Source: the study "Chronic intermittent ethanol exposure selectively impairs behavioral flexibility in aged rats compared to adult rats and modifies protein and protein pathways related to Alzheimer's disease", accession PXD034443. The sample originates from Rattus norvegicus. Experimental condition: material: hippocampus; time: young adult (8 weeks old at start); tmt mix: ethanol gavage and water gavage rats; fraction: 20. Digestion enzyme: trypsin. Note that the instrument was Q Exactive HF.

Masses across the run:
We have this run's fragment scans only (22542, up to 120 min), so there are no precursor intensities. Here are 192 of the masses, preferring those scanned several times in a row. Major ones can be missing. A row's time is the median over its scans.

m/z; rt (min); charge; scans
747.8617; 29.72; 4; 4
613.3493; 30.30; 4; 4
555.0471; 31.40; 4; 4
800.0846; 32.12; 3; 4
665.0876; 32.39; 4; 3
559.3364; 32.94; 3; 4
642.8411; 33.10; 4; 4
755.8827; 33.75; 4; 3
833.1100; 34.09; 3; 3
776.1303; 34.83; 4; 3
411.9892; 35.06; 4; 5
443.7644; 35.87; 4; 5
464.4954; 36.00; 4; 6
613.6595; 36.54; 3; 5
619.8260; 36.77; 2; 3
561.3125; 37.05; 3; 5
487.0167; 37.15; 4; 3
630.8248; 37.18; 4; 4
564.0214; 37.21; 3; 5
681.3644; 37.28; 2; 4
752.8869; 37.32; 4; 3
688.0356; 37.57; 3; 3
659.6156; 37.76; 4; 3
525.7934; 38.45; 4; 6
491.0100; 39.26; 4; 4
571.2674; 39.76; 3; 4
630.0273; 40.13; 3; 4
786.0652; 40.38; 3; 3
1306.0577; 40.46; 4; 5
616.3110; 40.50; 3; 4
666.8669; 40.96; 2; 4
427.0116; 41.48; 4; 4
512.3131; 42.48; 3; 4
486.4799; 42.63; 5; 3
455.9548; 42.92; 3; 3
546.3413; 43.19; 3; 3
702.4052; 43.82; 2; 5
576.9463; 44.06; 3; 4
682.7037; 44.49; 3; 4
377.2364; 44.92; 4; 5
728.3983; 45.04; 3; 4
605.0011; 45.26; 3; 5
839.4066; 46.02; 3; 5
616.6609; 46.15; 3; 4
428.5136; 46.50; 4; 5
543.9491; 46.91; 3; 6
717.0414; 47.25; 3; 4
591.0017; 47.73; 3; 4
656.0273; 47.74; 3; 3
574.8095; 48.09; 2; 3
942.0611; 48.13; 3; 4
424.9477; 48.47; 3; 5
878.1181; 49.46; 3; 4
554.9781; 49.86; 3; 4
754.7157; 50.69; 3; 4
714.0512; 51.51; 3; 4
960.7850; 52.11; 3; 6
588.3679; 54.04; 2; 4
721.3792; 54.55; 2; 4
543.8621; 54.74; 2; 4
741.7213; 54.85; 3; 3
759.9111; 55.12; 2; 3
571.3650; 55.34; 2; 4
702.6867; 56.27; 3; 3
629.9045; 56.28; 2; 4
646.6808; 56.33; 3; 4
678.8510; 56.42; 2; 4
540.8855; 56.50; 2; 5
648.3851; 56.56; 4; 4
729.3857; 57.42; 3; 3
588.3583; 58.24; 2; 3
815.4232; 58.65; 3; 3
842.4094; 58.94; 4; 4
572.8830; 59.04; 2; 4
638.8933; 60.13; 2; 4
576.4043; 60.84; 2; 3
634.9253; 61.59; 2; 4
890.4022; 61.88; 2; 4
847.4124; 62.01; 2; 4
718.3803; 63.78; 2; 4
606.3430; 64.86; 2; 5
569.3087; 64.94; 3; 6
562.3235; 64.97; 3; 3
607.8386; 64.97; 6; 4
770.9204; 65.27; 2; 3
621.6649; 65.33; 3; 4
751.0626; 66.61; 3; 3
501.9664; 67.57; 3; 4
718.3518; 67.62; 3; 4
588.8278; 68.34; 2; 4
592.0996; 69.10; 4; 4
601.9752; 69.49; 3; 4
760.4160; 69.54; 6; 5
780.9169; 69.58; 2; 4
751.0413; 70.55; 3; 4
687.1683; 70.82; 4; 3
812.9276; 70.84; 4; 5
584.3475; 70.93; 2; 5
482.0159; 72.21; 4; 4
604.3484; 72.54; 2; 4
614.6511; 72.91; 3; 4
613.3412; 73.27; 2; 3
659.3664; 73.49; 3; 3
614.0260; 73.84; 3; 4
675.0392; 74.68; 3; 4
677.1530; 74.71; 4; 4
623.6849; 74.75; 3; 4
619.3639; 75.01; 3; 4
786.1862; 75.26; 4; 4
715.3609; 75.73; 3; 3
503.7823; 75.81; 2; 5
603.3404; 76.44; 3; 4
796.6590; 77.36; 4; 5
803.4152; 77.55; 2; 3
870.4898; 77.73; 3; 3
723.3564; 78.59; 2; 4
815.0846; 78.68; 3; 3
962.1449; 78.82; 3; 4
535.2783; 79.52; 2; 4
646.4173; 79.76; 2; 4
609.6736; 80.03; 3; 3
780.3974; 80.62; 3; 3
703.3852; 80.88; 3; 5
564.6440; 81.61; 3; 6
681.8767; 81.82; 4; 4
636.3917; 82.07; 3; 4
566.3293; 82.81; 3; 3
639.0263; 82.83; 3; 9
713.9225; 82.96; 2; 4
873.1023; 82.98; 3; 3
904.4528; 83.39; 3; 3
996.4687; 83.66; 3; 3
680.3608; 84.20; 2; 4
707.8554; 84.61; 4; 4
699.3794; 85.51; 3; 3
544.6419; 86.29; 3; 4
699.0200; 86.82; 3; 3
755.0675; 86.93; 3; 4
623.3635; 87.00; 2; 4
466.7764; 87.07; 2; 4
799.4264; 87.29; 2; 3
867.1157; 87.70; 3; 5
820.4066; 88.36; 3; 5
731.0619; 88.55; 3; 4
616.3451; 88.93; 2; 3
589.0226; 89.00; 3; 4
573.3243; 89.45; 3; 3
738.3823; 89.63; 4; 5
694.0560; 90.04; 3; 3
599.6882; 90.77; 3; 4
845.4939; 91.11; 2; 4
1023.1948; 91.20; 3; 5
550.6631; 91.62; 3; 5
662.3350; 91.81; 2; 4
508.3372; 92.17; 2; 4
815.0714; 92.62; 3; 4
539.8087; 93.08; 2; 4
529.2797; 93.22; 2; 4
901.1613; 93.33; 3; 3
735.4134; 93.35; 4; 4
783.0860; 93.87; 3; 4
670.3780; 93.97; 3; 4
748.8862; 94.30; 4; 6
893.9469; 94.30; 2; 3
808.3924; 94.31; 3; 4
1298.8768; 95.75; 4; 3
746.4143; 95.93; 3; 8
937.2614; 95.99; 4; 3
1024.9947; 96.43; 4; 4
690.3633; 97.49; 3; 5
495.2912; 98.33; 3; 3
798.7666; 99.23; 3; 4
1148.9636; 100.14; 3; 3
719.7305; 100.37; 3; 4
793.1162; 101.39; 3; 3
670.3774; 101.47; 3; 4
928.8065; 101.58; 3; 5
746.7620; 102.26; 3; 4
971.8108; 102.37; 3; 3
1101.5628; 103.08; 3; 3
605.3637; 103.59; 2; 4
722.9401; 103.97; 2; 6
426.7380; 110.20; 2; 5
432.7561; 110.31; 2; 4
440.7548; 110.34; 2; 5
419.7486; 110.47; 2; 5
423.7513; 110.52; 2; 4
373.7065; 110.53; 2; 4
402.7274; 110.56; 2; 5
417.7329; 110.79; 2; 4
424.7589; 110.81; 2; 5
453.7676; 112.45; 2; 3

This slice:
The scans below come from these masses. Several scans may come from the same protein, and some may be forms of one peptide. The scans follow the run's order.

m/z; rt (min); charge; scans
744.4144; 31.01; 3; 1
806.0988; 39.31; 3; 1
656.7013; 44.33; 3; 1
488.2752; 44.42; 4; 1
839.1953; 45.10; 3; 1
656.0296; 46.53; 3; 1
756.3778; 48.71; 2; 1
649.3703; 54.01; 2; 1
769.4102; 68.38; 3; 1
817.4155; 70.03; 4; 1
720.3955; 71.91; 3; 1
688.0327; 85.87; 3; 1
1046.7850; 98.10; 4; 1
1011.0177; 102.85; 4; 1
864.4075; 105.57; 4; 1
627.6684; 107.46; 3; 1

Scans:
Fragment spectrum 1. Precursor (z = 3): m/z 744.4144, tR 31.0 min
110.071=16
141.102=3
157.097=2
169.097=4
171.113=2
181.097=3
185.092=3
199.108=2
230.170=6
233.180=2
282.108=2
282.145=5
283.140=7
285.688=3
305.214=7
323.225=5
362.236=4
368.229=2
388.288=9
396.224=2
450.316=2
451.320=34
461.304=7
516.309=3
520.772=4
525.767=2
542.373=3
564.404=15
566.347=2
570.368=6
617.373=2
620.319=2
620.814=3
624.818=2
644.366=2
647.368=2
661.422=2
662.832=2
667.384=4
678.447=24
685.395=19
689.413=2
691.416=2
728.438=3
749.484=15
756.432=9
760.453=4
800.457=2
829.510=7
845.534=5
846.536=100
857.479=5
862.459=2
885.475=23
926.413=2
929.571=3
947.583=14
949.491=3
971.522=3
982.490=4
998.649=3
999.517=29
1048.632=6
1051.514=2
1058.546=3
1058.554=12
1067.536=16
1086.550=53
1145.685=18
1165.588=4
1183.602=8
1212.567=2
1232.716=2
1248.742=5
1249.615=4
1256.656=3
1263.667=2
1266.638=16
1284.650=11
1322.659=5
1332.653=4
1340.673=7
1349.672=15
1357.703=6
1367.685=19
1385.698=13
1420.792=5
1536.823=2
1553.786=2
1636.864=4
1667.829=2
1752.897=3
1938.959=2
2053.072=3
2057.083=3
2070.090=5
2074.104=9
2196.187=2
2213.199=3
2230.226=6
Fragment annotation: 110.071: immonium H; 141.102: internal-PA-CO; 157.097: internal-SP-CO; 169.097: internal-PA; 171.113: internal-PT-CO; 181.097: internal-PT-H2O; 185.092: internal-SP; 199.108: internal-PT; 283.140: internal-PAN; 285.688: b(2)²⁺; 305.214: cleaved tag; 396.224: internal-PANL; 451.320: y(1); 516.309: y(7)-NH3²⁺; 542.373: a(2); 564.404: y(2); 570.368: b(2); 661.422: y(3)-NH3; 667.384: b(3)-H2O; 678.447: y(3); 685.395: b(3); 728.438: a(4); 749.484: y(4); 756.432: b(4); 829.510: y(5)-NH3; 846.536: y(5); 857.479: a(5); 885.475: b(5); 929.571: y(6)-H2O; 947.583: y(6); 971.522: a(6); 982.490: b(6)-NH3; 999.517: b(6); 1048.632: y(7); 1058.554: a(7); 1086.550: b(7); 1145.685: y(8); 1165.588: b(8)-H2O; 1183.602: b(8); 1232.716: y(9); 1256.656: a(9); 1266.638: b(9)-H2O; 1284.650: b(9); 1357.703: a(10); 1367.685: b(10)-H2O; 1385.698: b(10); 1553.786: b(12); 1667.829: b(13)
Suggested sequence: HK[TMTpro]DAENSPTTPANLK[TMTpro] (prob. 99%)

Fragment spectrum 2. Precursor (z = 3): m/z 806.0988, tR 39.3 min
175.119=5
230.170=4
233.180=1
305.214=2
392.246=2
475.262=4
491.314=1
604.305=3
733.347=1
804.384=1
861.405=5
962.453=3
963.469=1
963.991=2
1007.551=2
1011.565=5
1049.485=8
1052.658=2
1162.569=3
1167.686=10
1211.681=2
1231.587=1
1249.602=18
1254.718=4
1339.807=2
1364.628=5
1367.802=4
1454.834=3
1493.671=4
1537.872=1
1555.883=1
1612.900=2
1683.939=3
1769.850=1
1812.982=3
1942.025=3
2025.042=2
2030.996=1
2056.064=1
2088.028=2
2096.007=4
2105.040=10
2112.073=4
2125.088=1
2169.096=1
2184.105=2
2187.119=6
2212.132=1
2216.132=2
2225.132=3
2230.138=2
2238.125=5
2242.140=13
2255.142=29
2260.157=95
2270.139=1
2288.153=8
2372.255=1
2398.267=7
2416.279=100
Fragment annotation: 175.119: y(1); 305.214: cleaved tag; 392.246: b(1); 475.262: y(4); 491.314: b(2); 604.305: y(5); 733.347: y(6); 804.384: y(7); 861.405: y(8); 962.453: y(9); 1049.485: y(10); 1052.658: b(4); 1162.569: y(11); 1167.686: b(5); 1231.587: y(12)-H2O; 1249.602: y(12); 1254.718: b(6); 1339.807: a(7); 1364.628: y(13); 1367.802: b(7); 1454.834: b(8); 1493.671: y(14); 1537.872: b(9)-H2O; 1555.883: b(9); 1612.900: b(10); 1683.939: b(11); 1812.982: b(12); 1942.025: b(13); 2025.042: y(16); 2056.064: b(14); 2125.088: b(15)-H2O; 2225.132: b(16)-NH3; 2416.279: precursor
Suggested sequence: [TMTpro]-SVK[TMTpro]EDSLSTGAEENSVR (prob. 99%)

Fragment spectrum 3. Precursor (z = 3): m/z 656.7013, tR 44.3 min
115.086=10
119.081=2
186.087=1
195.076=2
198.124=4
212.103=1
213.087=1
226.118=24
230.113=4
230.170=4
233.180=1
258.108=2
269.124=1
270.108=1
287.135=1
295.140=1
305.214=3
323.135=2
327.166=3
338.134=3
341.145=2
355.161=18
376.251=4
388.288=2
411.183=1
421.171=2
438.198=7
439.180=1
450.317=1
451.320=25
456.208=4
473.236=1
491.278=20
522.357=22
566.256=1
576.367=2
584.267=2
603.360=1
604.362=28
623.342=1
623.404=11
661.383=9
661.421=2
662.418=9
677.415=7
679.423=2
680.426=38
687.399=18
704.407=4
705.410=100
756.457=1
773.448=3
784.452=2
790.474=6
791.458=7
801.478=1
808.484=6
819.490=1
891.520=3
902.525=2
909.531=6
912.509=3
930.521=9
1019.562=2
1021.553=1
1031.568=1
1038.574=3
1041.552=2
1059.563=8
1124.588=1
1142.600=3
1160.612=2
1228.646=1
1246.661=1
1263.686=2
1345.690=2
Fragment annotation: 186.087: internal-QG; 198.124: internal-PQ-CO; 212.103: internal-TQ-H2O; 226.118: internal-PQ; 230.113: internal-TQ; 258.108: internal-QE; 269.124: internal-TQG-H2O; 287.135: internal-TQG; 305.214: cleaved tag; 327.166: internal-TPQ; 355.161: internal-PQE; 376.251: b(1); 451.320: y(1); 456.208: internal-TPQE; 491.278: b(2); 522.357: y(2); 576.367: a(3); 584.267: internal-PQETQ; 604.362: b(3); 623.342: y(9)-H2O²⁺; 623.404: y(3); 662.418: y(4)-H2O; 677.415: a(4); 680.426: y(4); 687.399: b(4)-H2O; 705.410: b(4); 784.452: b(5)-H2O; 790.474: y(5)-H2O; 791.458: y(5)-NH3; 808.484: y(5); 891.520: y(6)-H2O; 902.525: a(6); 909.531: y(6); 912.509: b(6)-H2O; 930.521: b(6); 1021.553: y(7)-NH3; 1031.568: a(7); 1038.574: y(7); 1041.552: b(7)-H2O; 1059.563: b(7); 1142.600: b(8)-H2O; 1160.612: b(8); 1246.661: y(9)-NH3; 1263.686: y(9); 1345.690: b(10)
Suggested sequence: [TMTpro]-ADLTPQETQGTAK[TMTpro] (prob. 99%)

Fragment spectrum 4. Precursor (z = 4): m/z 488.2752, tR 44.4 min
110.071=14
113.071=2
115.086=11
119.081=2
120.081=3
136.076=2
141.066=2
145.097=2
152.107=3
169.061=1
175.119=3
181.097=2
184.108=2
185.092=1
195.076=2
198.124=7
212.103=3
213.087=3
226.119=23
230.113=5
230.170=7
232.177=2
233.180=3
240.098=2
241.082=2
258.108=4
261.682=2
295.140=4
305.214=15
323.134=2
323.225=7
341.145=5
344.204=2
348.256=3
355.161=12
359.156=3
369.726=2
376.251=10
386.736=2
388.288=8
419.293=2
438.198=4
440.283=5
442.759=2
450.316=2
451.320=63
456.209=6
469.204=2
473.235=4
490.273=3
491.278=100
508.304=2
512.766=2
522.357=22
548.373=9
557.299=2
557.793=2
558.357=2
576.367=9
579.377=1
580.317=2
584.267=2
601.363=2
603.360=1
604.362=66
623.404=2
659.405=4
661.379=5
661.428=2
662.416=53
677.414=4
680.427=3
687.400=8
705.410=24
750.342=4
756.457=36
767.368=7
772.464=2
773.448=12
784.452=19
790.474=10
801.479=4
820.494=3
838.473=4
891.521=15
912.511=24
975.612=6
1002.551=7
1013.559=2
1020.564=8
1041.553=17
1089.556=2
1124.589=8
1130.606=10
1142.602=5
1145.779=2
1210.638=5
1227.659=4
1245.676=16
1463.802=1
Fragment annotation: 113.071: internal-GT[Dehydrated]-CO; 141.066: internal-GT[Dehydrated]; 198.124: internal-PQ-CO; 212.103: internal-GT[Dehydrated]A; 226.119: internal-PQ; 230.113: internal-TQ; 240.098: internal-QE-H2O; 258.108: internal-QE; 261.682: y(2)²⁺; 305.214: cleaved tag; 341.145: internal-QET-H2O; 348.256: a(1); 355.161: internal-PQE; 359.156: internal-QET; 376.251: b(1); 386.736: y(5)-H2O²⁺; 451.320: y(1); 456.209: internal-TPQE; 491.278: b(2); 522.357: y(2); 576.367: a(3); 584.267: internal-PQETQ; 604.362: b(3); 662.416: y(4); 677.414: a(4); 687.400: b(4)-H2O; 705.410: b(4); 772.464: y(5)-H2O; 773.448: y(5)-NH3; 784.452: b(5)-H2O; 790.474: y(5); 891.521: y(6); 912.511: b(6)-H2O; 1002.551: y(7)-H2O; 1020.564: y(7); 1041.553: b(7)-H2O; 1130.606: y(8)-H2O; 1142.602: b(8)-H2O; 1227.659: y(9)-H2O; 1245.676: y(9)
Suggested sequence: [TMTpro]-ADLTPQETQGT[Dehydrated]AK[TMTpro] (prob. 45%); or [TMTpro]-ADLTPQE[Dehydrated]TQGTAK[TMTpro] (prob. 15%); or [TMTpro]-ADLTPQET[Dehydrated]QGTAK[TMTpro] (prob. 10%); or another sequence or form (prob. 30%)
The site of the modification is ambiguous.

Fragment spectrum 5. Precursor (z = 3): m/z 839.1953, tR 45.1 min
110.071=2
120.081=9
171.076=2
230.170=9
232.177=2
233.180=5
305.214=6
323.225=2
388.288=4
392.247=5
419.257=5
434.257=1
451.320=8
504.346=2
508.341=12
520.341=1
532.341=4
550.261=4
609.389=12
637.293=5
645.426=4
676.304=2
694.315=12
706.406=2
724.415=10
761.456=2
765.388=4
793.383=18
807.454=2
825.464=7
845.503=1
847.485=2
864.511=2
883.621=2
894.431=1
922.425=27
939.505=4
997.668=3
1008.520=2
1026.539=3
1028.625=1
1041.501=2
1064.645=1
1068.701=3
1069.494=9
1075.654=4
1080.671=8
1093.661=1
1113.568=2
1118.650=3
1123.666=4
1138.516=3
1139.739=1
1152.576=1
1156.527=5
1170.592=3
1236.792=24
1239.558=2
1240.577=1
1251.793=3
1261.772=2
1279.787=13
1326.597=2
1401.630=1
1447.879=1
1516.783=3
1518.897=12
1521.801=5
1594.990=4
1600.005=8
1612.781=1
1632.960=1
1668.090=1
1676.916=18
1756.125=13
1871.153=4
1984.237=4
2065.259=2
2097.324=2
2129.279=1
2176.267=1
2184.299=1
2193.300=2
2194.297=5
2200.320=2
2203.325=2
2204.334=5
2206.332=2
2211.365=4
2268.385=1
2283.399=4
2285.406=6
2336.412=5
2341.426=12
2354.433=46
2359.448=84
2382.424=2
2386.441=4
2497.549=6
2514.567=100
Fragment annotation: 305.214: cleaved tag; 419.257: b(1); 451.320: y(1); 504.346: a(2); 532.341: b(2); 645.426: b(3); 847.485: b(5); 883.621: y(2); 997.668: y(3); 1068.701: y(4); 1139.739: y(5); 1236.792: y(6); 1251.793: a(6); 1261.772: b(6)-H2O; 1279.787: b(6); 1447.879: b(8); 1632.960: b(10); 1756.125: y(8); 1871.153: y(9); 1984.237: y(10); 2065.259: b(11); 2097.324: y(11)
Suggested sequence: [TMTpro]-NILDSK[TMTpro]PAANK[TMTpro]K[TMTpro] (prob. 99%)

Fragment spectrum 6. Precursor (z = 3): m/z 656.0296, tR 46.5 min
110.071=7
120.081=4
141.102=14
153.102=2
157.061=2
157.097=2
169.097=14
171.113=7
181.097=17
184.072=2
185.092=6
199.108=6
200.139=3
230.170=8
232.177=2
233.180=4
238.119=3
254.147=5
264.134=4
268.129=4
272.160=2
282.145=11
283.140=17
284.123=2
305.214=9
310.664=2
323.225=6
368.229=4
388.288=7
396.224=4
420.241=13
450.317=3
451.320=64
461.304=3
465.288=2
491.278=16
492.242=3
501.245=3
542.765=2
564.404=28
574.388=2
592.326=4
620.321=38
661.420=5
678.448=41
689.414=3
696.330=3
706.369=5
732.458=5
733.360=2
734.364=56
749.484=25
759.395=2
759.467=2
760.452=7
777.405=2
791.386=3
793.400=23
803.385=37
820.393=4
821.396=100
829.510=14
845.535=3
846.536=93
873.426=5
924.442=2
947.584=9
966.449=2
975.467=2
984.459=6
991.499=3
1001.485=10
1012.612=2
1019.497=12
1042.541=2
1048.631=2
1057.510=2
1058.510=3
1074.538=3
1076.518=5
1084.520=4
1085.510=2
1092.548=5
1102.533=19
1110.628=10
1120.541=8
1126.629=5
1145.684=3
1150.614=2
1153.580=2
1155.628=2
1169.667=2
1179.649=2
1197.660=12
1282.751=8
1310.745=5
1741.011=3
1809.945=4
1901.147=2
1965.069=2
Compared with scan 1, the neutral mass is about 265.15 Da lighter. Recurring here: that scan's y(1), y(2), y(3), y(4), y(5), y(6), y(7) and y(8). Moved by the same mass: that scan's b(3) to 420.241 (b(1) here), b(4) to 491.278 (b(2) here), b(5) to 620.321 (b(3) here), b(6) to 734.364 (b(4) here), b(7) to 821.396 (b(5) here).
Fragment annotation: 141.102: internal-PA-CO; 157.097: internal-SP-CO; 169.097: internal-PA; 171.113: internal-PT-CO; 181.097: internal-PT-H2O; 185.092: internal-SP; 199.108: internal-PT; 283.140: internal-PAN; 305.214: cleaved tag; 396.224: internal-PANL; 420.241: b(1); 451.320: y(1); 465.288: y(6)-H2O²⁺; 491.278: b(2); 564.404: y(2); 592.326: a(3); 620.321: b(3); 661.420: y(3)-NH3; 678.448: y(3); 706.369: a(4); 732.458: y(4)-NH3; 734.364: b(4); 749.484: y(4); 793.400: a(5); 803.385: b(5)-H2O; 821.396: b(5); 829.510: y(5)-NH3; 846.536: y(5); 947.584: y(6); 991.499: a(7); 1001.485: b(7)-H2O; 1019.497: b(7); 1048.631: y(7); 1092.548: a(8); 1102.533: b(8)-H2O; 1120.541: b(8); 1145.684: y(8)
Suggested sequence: [TMTpro]-DAENSPTTPANLK[TMTpro] (prob. 99%)

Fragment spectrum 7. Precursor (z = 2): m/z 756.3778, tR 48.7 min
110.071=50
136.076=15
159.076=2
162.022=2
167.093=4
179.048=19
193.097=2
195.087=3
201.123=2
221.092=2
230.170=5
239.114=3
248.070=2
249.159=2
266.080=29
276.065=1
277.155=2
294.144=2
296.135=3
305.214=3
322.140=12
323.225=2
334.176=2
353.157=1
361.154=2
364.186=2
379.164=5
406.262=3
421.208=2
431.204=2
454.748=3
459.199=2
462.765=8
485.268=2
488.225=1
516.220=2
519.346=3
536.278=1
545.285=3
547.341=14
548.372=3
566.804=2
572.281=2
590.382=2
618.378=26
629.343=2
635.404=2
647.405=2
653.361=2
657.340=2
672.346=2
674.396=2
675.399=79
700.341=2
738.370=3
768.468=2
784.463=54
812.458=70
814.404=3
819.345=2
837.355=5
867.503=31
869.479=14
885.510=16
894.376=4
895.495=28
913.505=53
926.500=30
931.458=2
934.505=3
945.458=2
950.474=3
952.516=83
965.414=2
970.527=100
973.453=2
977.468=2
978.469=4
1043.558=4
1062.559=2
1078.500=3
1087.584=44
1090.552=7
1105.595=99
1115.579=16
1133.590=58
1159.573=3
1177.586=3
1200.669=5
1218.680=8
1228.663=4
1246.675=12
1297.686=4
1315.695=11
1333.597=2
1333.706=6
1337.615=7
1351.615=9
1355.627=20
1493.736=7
Fragment annotation: 110.071: immonium H; 136.076: immonium Y; 159.076: internal-TG; 167.093: internal-GH-CO; 179.048: y(1); 193.097: internal-GY-CO; 195.087: internal-GH; 201.123: internal-LS; 221.092: internal-GY; 239.114: internal-HT; 248.070: y(2)-H2O; 249.159: internal-YL-CO; 266.080: y(2); 277.155: internal-YL; 296.135: internal-GHT; 305.214: cleaved tag; 322.140: internal-TGY; 334.176: internal-GYL; 353.157: internal-GHTG; 361.154: y(3)-H2O; 364.186: internal-YLS; 379.164: y(3); 406.262: a(1); 421.208: internal-GYLS; 459.199: internal-HTGY; 519.346: a(2); 547.341: b(2); 590.382: a(3); 618.378: b(3); 647.405: a(4); 675.399: b(4); 784.463: a(5); 812.458: b(5); 819.345: y(7)-H2O; 837.355: y(7); 885.510: a(6); 894.376: y(8); 895.495: b(6)-H2O; 913.505: b(6); 952.516: b(7)-H2O; 965.414: y(9); 970.527: b(7); 1078.500: y(10); 1105.595: a(8); 1115.579: b(8)-H2O; 1133.590: b(8); 1218.680: a(9); 1228.663: b(9)-H2O; 1246.675: b(9); 1315.695: b(10)-H2O; 1333.706: b(10)
Suggested sequence: [TMTpro]-ELAGHTGYLSC[Carbamidomethyl] (prob. 99%)

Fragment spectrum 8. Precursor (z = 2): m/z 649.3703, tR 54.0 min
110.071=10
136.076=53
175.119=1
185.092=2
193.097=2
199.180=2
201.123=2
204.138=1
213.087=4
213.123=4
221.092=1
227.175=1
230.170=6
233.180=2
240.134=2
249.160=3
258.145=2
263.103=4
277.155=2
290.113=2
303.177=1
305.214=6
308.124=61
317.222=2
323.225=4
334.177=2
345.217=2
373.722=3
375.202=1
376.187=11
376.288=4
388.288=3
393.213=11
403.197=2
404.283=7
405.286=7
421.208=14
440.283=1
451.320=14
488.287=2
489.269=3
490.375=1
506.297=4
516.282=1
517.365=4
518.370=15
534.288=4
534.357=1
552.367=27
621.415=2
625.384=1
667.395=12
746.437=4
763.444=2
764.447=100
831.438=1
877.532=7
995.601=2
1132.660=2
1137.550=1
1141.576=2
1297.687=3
Fragment annotation: 136.076: immonium Y; 185.092: internal-PD-CO; 193.097: internal-GY-CO; 199.180: internal-LL-CO; 213.087: internal-PD; 221.092: internal-GY; 227.175: internal-LL; 249.160: internal-YL-CO; 277.155: internal-YL; 290.113: b(3)-H2O; 305.214: cleaved tag; 308.124: b(3); 334.177: internal-GYL; 373.722: y(4)-H2O²⁺; 393.213: a(4); 403.197: b(4)-H2O; 421.208: b(4); 451.320: y(1); 506.297: a(5); 516.282: b(5)-H2O; 534.288: b(5); 534.357: y(2)-H2O; 552.367: y(2); 667.395: y(3); 746.437: y(4)-H2O; 764.447: y(4); 877.532: y(5)
Suggested sequence: SGYLLPDTK[TMTpro] (prob. 99%)

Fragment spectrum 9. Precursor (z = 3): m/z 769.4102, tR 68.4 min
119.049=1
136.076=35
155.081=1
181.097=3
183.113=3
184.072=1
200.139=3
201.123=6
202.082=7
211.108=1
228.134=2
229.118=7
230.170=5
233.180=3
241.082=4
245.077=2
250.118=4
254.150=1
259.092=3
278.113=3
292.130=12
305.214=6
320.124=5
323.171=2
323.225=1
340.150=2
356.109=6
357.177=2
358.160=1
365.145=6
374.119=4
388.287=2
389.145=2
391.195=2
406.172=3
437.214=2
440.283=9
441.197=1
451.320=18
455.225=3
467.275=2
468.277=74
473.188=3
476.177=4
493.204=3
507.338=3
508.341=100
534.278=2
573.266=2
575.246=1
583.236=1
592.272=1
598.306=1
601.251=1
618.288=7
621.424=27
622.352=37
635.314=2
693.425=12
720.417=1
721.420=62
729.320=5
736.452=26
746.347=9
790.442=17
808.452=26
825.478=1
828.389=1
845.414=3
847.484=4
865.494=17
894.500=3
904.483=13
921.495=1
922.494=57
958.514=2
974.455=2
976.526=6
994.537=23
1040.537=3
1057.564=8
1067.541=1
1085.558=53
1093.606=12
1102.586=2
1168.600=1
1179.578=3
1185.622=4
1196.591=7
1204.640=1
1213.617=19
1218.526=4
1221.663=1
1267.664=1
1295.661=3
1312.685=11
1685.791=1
Fragment annotation: 136.076: immonium Y; 155.081: internal-PG; 184.072: internal-SN-H2O; 200.139: internal-QV-CO; 201.123: internal-VE-CO; 202.082: internal-SN; 211.108: internal-VE-H2O; 228.134: internal-QV; 229.118: internal-VE; 241.082: internal-EE-H2O; 245.077: internal-ED; 250.118: internal-NY-CO; 254.150: internal-PGV; 259.092: internal-EE; 278.113: internal-NY; 292.130: internal-YQ; 305.214: cleaved tag; 340.150: internal-VEE-H2O; 356.109: internal-EED-H2O; 357.177: internal-QVE; 358.160: internal-VEE; 365.145: internal-SNY; 374.119: internal-EED; 391.195: internal-YQV; 406.172: internal-NYQ; 440.283: a(1); 451.320: y(1); 455.225: internal-PGVSN; 468.277: b(1); 473.188: internal-VEED; 493.204: internal-SNYQ; 508.341: y(2); 618.288: internal-PGVSNY; 621.424: y(3); 622.352: b(3); 693.425: a(4); 721.420: b(4); 736.452: y(4); 790.442: b(5)-H2O; 808.452: b(5); 847.484: y(5)-H2O; 865.494: y(5); 894.500: a(6); 904.483: b(6)-H2O; 922.494: b(6); 976.526: y(6)-H2O; 994.537: y(6); 1057.564: a(7); 1067.541: b(7)-H2O; 1085.558: b(7); 1093.606: y(7); 1185.622: a(8); 1196.591: b(8)-NH3; 1204.640: y(8)-NH3; 1213.617: b(8); 1221.663: y(8); 1295.661: b(9)-NH3; 1312.685: b(9); 1685.791: b(12)
Suggested sequence: [TMTpro]-YPGVSNYQVEEDIGK[TMTpro] (prob. 99%)

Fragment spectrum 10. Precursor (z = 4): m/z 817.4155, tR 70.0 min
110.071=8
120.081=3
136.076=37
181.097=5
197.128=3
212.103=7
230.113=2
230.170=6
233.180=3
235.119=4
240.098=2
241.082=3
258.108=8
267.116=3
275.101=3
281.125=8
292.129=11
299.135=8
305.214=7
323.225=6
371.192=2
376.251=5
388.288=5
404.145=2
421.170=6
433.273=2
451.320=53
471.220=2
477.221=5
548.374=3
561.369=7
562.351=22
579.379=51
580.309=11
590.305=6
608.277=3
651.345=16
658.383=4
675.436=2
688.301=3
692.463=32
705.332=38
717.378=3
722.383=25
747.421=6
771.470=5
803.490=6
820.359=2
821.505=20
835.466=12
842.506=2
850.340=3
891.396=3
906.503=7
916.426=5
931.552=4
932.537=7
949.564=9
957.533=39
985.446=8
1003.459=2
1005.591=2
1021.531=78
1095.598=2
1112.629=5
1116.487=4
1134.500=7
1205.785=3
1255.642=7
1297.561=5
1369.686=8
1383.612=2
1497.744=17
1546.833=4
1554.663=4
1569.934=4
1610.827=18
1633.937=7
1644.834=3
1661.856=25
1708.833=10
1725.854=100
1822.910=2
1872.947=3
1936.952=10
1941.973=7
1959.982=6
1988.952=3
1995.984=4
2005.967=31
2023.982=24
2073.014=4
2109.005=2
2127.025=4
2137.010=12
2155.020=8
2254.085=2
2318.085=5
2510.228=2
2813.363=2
Fragment annotation: 110.071: immonium H; 136.076: immonium Y; 212.103: internal-PN; 230.113: internal-QE-CO; 235.119: internal-PH; 240.098: internal-QE-H2O; 258.108: internal-QE; 281.125: internal-PNS-H2O; 292.129: internal-YQ; 299.135: internal-PNS; 305.214: cleaved tag; 371.192: internal-QEL; 376.251: b(1); 421.170: internal-YQE; 433.273: b(2); 451.320: y(1); 471.220: internal-NQLD; 477.221: internal-PHNQ; 561.369: y(2)-H2O; 562.351: y(2)-NH3; 579.379: y(2); 580.309: b(3); 590.305: internal-PHNQL; 651.345: b(4); 658.383: b(5)-CH4SO; 675.436: y(3)-NH3; 692.463: y(3); 705.332: internal-PHNQLD; 722.383: b(5); 771.470: b(6)-CH4SO; 803.490: y(4)-H2O; 821.505: y(4); 835.466: b(6); 842.506: b(7)-CH4SO; 906.503: b(7); 931.552: y(5)-H2O; 932.537: y(5)-NH3; 949.564: y(5); 957.533: b(8)-CH4SO; 1021.531: b(8); 1095.598: y(6)-NH3; 1112.629: y(6); 1255.642: b(10); 1369.686: b(11); 1497.744: b(12); 1546.833: b(13)-CH4SO; 1610.827: b(13); 1661.856: b(14)-CH4SO; 1708.833: b(14)-NH3; 1725.854: b(14); 1822.910: b(15); 1872.947: b(16)-CH4SO; 1936.952: b(16); 1959.982: b(17)-CH4SO; 1995.984: a(17); 2005.967: b(17)-H2O; 2023.982: b(17); 2127.025: a(18); 2137.010: b(18)-H2O; 2155.020: b(18); 2254.085: b(19)-CH4SO; 2318.085: b(19)
Suggested sequence: [TMTpro]-AGM[Oxidation]AAIADPHNQLDPNSMYQELQK[TMTpro] (prob. 98%)

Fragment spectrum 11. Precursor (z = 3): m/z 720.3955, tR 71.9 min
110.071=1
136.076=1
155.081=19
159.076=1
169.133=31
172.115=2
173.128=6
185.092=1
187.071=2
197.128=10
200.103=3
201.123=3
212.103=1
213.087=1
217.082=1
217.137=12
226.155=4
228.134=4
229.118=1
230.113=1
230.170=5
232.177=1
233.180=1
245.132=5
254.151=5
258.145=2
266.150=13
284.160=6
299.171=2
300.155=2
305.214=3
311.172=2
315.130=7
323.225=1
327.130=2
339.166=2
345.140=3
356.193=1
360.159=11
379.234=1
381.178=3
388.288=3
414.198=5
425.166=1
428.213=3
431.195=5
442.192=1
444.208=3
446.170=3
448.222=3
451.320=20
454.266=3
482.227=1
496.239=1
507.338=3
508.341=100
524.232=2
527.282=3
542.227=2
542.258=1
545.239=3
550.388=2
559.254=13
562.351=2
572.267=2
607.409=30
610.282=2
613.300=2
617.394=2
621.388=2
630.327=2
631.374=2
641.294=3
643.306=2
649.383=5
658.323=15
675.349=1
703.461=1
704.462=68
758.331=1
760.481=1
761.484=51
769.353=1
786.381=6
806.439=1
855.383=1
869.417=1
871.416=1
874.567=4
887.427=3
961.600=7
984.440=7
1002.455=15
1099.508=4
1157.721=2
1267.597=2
Fragment annotation: 155.081: internal-GP; 159.076: internal-DA-CO; 169.133: internal-PV-CO; 173.128: internal-SI-CO; 185.092: internal-DP-CO; 187.071: internal-DA; 197.128: internal-PV; 200.103: internal-AQ; 201.123: internal-SI; 212.103: internal-QT-H2O; 213.087: internal-DP; 217.082: internal-TD; 217.137: a(2); 228.134: internal-QV; 229.118: internal-LD; 230.113: internal-QT; 245.132: b(2); 254.151: internal-GPV; 258.145: internal-SIG; 266.150: internal-PVS-H2O; 284.160: internal-PVS; 299.171: internal-AQV; 300.155: internal-LDA; 305.214: cleaved tag; 311.172: internal-GPVG; 315.130: internal-DAQ; 327.130: internal-QTD-H2O; 345.140: internal-QTD; 356.193: internal-QVQ; 360.159: b(3); 414.198: internal-DAQV; 428.213: internal-LDAQ; 431.195: b(4); 442.192: internal-QTDP; 444.208: internal-VQTD; 451.320: y(1); 454.266: internal-PVSIG; 508.341: y(2); 542.227: b(5)-NH3; 559.254: b(5); 607.409: y(3); 630.327: a(6); 641.294: b(6)-NH3; 658.323: b(6); 704.462: y(4); 761.484: y(5); 769.353: b(7)-NH3; 786.381: b(7); 869.417: b(8)-H2O; 874.567: y(6); 887.427: b(8); 961.600: y(7); 984.440: b(9)-H2O; 1002.455: b(9); 1099.508: b(10); 1157.721: y(9); 1267.597: b(12)-H2O
Suggested sequence: MLDAQVQTDPVSIGPVGK[TMTpro] (prob. 99%)

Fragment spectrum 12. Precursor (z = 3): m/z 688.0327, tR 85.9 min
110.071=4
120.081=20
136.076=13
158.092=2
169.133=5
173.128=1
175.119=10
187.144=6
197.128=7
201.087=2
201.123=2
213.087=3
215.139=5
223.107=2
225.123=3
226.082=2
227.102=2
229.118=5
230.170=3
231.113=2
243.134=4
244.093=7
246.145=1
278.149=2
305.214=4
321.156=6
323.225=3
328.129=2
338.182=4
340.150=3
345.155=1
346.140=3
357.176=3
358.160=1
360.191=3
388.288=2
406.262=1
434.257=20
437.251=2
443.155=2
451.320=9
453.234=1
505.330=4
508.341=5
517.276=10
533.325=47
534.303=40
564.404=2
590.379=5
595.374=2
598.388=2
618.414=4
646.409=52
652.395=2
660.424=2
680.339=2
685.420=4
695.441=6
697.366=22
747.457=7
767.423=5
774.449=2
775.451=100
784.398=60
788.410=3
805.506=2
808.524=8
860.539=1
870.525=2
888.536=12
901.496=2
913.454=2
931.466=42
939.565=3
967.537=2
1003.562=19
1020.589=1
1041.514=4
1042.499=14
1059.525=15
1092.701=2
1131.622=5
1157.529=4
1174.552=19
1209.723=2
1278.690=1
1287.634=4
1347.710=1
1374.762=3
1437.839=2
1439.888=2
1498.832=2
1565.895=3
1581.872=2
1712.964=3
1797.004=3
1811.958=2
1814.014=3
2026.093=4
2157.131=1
Fragment annotation: 120.081: immonium F; 136.076: immonium Y; 158.092: y(1)-NH3; 169.133: internal-PV-CO; 175.119: y(1); 197.128: internal-PV; 201.123: internal-ID-CO; 215.139: internal-IE-CO; 225.123: internal-IE-H2O; 229.118: internal-ID; 243.134: internal-IE; 244.093: internal-DQ; 305.214: cleaved tag; 321.156: y(2)-NH3; 338.182: y(2); 340.150: internal-EID-H2O; 357.176: internal-IDQ; 358.160: internal-EID; 360.191: internal-YPV; 406.262: a(1); 434.257: b(1); 437.251: y(3); 505.330: a(2); 517.276: y(4)-NH3; 533.325: b(2); 534.303: y(4); 618.414: a(3); 646.409: b(3); 680.339: y(5)-NH3; 697.366: y(5); 747.457: a(4); 775.451: b(4); 784.398: y(6); 860.539: a(5); 870.525: b(5)-H2O; 888.536: b(5); 913.454: y(7)-H2O; 931.466: y(7); 1003.562: b(6); 1041.514: y(8)-H2O; 1042.499: y(8)-NH3; 1059.525: y(8); 1131.622: b(7); 1157.529: y(9)-NH3; 1174.552: y(9); 1278.690: b(8); 1287.634: y(10); 1347.710: b(9)-H2O
Suggested sequence: [TMTpro]-EVIEIDQFSYPVYR (prob. 99%)

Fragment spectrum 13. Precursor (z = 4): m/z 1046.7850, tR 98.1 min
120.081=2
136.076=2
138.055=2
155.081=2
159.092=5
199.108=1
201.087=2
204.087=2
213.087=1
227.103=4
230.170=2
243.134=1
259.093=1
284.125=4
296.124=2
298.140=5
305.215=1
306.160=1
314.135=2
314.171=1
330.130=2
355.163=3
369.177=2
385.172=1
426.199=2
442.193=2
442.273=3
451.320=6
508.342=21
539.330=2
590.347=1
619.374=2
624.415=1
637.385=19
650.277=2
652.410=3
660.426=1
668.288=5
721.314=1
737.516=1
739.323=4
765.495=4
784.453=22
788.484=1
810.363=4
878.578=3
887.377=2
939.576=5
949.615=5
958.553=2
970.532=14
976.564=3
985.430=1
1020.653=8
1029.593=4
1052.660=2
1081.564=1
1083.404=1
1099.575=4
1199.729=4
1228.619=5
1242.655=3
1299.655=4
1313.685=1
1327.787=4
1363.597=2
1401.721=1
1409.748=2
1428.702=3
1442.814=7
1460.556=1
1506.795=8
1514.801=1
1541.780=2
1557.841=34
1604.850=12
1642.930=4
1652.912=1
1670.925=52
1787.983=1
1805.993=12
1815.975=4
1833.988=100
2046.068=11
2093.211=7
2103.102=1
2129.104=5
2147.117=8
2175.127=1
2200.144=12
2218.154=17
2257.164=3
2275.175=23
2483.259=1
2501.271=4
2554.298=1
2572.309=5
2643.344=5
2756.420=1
Fragment annotation: 120.081: immonium F; 136.076: immonium Y; 155.081: internal-GP; 159.092: immonium W; 199.108: internal-PE-CO; 201.087: internal-EA; 213.087: internal-PD; 227.103: internal-PE; 243.134: internal-LE; 259.093: internal-EE; 284.125: internal-GPE; 296.124: internal-PDT-H2O; 298.140: internal-PEA; 305.215: cleaved tag; 314.135: internal-PDT; 314.171: internal-ALE; 330.130: internal-EAE; 355.163: internal-AGPE; 369.177: internal-PEAA; 385.172: internal-PDTA; 442.193: internal-PDTAG; 451.320: y(1); 508.342: y(2); 619.374: y(3)-H2O; 637.385: y(3); 737.516: b(1); 784.453: y(4); 939.576: b(3); 970.532: y(5); 1052.660: b(4); 1081.564: y(6)-H2O; 1099.575: y(6); 1199.729: b(5); 1228.619: y(7); 1299.655: y(8); 1327.787: b(6); 1428.702: y(9); 1442.814: b(7); 1541.780: y(10); 1557.841: b(8); 1642.930: a(9); 1652.912: b(9)-H2O; 1670.925: b(9); 1805.993: a(10); 1815.975: b(10)-H2O; 1833.988: b(10); 2046.068: b(12); 2129.104: b(13)-H2O; 2147.117: b(13); 2200.144: b(14)-H2O; 2218.154: b(14); 2257.164: b(15)-H2O; 2275.175: b(15); 2483.259: b(17)-H2O; 2501.271: b(17); 2554.298: b(18)-H2O; 2572.309: b(18); 2643.344: b(19); 2756.420: b(20)
Suggested sequence: [TMTpro]-K[TMTpro]SDLFQDDLYPDTAGPEAALEAEEWFEGK[TMTpro] (prob. 99%)

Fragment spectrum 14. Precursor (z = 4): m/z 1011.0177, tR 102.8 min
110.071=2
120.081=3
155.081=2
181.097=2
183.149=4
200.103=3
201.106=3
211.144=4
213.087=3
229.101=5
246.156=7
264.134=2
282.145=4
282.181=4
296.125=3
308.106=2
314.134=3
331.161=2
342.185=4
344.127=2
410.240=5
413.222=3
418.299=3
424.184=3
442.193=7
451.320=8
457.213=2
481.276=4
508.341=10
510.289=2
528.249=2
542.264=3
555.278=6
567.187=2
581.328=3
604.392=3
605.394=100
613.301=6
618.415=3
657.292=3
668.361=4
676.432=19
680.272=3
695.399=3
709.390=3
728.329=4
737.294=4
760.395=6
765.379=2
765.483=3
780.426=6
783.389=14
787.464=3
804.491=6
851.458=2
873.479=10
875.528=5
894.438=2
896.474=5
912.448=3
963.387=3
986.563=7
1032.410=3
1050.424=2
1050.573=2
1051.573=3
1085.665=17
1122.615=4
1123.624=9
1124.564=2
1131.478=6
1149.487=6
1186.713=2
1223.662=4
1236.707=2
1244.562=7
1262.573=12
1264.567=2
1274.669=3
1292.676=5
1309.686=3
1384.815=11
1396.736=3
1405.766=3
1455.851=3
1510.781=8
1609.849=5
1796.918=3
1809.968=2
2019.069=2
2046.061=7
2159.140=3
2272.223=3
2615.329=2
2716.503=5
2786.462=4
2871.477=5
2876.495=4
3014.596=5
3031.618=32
Fragment annotation: 120.081: immonium F; 155.081: internal-GP; 183.149: internal-LP-CO; 200.103: internal-AQ; 201.106: internal-PM-CO; 211.144: internal-LP; 213.087: internal-PD; 229.101: internal-PM; 282.181: internal-PLA; 296.125: internal-PES-H2O; 308.106: b(2); 314.134: internal-PES; 342.185: internal-PML; 344.127: internal-DPM; 410.240: internal-PLAQ; 413.222: internal-PMLA; 442.193: internal-PDTQ; 451.320: y(1); 457.213: internal-LDPM; 481.276: internal-PLAQA; 508.341: y(2); 510.289: internal-PTTPL; 542.264: internal-PMLAE; 555.278: internal-PDTQL; 567.187: b(5); 581.328: internal-PTTPLA; 605.394: y(3); 613.301: internal-PMLAEA; 668.361: internal-PDTQLL; 676.432: y(4); 680.272: b(6); 737.294: b(7); 787.464: y(5)-NH3; 804.491: y(5); 875.528: y(6); 963.387: b(9); 1032.410: b(10)-H2O; 1050.424: b(10); 1085.665: y(8); 1131.478: b(11)-H2O; 1149.487: b(11); 1186.713: y(9); 1244.562: b(12)-H2O; 1262.573: b(12); 1384.815: y(11); 1455.851: y(12)
Suggested sequence: FC[Carbamidomethyl]SGDLGPESVLPDTQLLDPMLAEAPTTPLAQAPGK[TMTpro] (prob. 99%)

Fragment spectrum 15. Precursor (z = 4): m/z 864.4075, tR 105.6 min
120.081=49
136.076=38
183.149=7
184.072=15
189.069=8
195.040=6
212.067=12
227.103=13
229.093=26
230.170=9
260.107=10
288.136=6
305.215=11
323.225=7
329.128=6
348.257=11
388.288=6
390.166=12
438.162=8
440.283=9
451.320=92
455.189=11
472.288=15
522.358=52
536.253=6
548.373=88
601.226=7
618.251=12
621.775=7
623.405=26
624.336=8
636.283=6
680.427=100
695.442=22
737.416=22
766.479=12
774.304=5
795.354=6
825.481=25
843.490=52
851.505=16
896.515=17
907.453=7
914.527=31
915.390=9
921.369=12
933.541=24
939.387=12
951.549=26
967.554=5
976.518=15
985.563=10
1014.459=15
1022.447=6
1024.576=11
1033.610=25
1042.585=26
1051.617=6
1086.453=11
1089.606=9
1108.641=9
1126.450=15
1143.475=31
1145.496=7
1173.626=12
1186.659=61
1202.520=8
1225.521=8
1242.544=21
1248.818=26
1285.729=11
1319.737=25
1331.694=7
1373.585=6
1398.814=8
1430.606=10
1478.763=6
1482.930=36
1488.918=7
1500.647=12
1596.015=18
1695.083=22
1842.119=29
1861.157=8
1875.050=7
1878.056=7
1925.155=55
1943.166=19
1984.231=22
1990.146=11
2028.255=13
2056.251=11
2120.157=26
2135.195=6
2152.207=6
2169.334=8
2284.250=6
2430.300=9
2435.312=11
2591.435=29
Fragment annotation: 120.081: immonium F; 136.076: immonium Y; 189.069: internal-MG; 212.067: b(2)-NH3; 227.103: internal-PE; 229.093: b(2); 260.107: internal-MGA; 288.136: internal-GVM; 305.215: cleaved tag; 390.166: internal-PEY; 438.162: b(4)-NH3; 451.320: y(1); 455.189: b(4); 522.358: y(2); 601.226: b(5)-NH3; 618.251: b(5); 623.405: y(3); 680.427: y(4); 774.304: b(7)-H2O; 825.481: y(5)-H2O; 843.490: y(5); 896.515: y(6)-H2O; 914.527: y(6); 921.369: b(8)-H2O; 939.387: b(8); 967.554: y(7)-H2O; 985.563: y(7); 1024.576: y(8)-H2O; 1042.585: y(8); 1086.453: b(9); 1126.450: b(10)-NH3; 1143.475: b(10); 1173.626: y(9); 1225.521: b(11)-NH3; 1242.544: b(11); 1331.694: y(11); 1373.585: b(12); 1430.606: b(13); 1478.763: y(12)
Suggested sequence: NNPEYSSFFGVMGASSAMVFSAMGAAYGTAK[TMTpro] (prob. 99%)

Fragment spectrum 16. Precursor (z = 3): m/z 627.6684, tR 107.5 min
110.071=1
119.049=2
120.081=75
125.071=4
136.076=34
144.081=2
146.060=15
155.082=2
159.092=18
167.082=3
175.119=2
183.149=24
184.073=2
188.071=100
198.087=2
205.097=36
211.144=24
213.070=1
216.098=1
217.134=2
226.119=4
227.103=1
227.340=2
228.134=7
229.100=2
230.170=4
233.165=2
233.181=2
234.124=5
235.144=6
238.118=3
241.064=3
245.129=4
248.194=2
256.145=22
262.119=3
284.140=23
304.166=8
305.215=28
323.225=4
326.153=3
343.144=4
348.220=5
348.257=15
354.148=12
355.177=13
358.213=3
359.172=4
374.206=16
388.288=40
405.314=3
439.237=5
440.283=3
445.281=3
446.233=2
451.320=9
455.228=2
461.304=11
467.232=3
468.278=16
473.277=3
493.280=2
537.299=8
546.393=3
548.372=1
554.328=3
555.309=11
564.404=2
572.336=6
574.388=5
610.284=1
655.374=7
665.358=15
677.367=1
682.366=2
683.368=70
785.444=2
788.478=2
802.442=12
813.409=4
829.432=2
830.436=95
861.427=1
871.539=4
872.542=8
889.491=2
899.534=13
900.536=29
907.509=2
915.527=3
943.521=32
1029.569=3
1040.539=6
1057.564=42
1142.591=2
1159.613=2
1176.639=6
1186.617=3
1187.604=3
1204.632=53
Fragment annotation: 120.081: immonium F; 136.076: immonium Y; 159.092: immonium W; 183.149: internal-PI-CO; 198.087: internal-SQ-H2O; 205.097: y(1); 211.144: internal-PI; 216.098: internal-SQ; 217.134: internal-FP-CO; 228.134: internal-IN; 234.124: internal-NF-CO; 245.129: internal-FP; 262.119: internal-NF; 304.166: y(2); 305.215: cleaved tag; 358.213: internal-FPI; 359.172: internal-NFP; 374.206: internal-PIY; 440.283: a(1); 467.232: y(3); 468.278: b(1); 473.277: internal-PIYV; 537.299: b(2)-H2O; 555.309: b(2); 655.374: a(3); 665.358: b(3)-H2O; 677.367: y(5); 683.368: b(3); 802.442: a(4); 813.409: b(4)-NH3; 830.436: b(4); 915.527: a(5); 943.521: b(5); 1029.569: a(6); 1040.539: b(6)-NH3; 1057.564: b(6); 1176.639: a(7); 1186.617: b(7)-H2O; 1187.604: b(7)-NH3; 1204.632: b(7)
Suggested sequence: [TMTpro]-YSQFINFPIYVW (prob. 99%)

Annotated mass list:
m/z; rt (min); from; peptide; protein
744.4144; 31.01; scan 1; HK[TMTpro]DAENSPTTPANLK[TMTpro]; a variant or close relative of Bcas1
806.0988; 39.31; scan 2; [TMTpro]-SVK[TMTpro]EDSLSTGAEENSVR; a variant or close relative of Bcas1
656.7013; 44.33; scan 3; [TMTpro]-ADLTPQETQGTAK[TMTpro]; Bcas1
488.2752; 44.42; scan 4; [TMTpro]-ADLTPQETQGT[Dehydrated]AK[TMTpro] (only a guess); Bcas1, if the peptide is right
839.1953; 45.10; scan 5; [TMTpro]-NILDSK[TMTpro]PAANK[TMTpro]K[TMTpro]; Coro1c
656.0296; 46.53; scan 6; [TMTpro]-DAENSPTTPANLK[TMTpro]; Bcas1
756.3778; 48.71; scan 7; [TMTpro]-ELAGHTGYLSC[Carbamidomethyl]; Gnb1
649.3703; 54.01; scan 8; SGYLLPDTK[TMTpro]; Hsp90b1
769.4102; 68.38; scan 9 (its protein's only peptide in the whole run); [TMTpro]-YPGVSNYQVEEDIGK[TMTpro]; Nae1 (rests on one peptide)
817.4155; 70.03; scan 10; [TMTpro]-AGM[Oxidation]AAIADPHNQLDPNSMYQELQK[TMTpro]; a variant or close relative of Slc27a1
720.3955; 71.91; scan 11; MLDAQVQTDPVSIGPVGK[TMTpro]; Bcas1
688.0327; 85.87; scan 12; [TMTpro]-EVIEIDQFSYPVYR; Rcbtb1
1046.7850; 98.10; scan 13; [TMTpro]-K[TMTpro]SDLFQDDLYPDTAGPEAALEAEEWFEGK[TMTpro]; Coro1c
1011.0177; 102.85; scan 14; FC[Carbamidomethyl]SGDLGPESVLPDTQLLDPMLAEAPTTPLAQAPGK[TMTpro]; Slc27a1
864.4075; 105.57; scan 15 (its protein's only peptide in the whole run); NNPEYSSFFGVMGASSAMVFSAMGAAYGTAK[TMTpro]; Atp6v0c (rests on one peptide)
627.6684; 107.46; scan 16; [TMTpro]-YSQFINFPIYVW; Hsp90b1

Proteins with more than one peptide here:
- Scans 1, 2, 3, 6 and 11: 5 peptides of Breast carcinoma-amplified sequence 1 homolog (Bcas1, Q3ZB98) or of its close relatives. Scan 4 may belong here too.
- Scans 5 and 13: 2 peptides of Coronin (Coro1c, A6J220). These scans cover residues 353-381 and 408-419 of its 474 residues.
- Scans 8 and 16: 2 peptides of Endoplasmin (Hsp90b1, Q66HD0). These scans cover residues 271-282 and 725-733 of its 804 residues.
- Scans 10 and 14: 2 peptides of Long-chain fatty acid transport protein 1 (Slc27a1, P97849) or of its close relatives.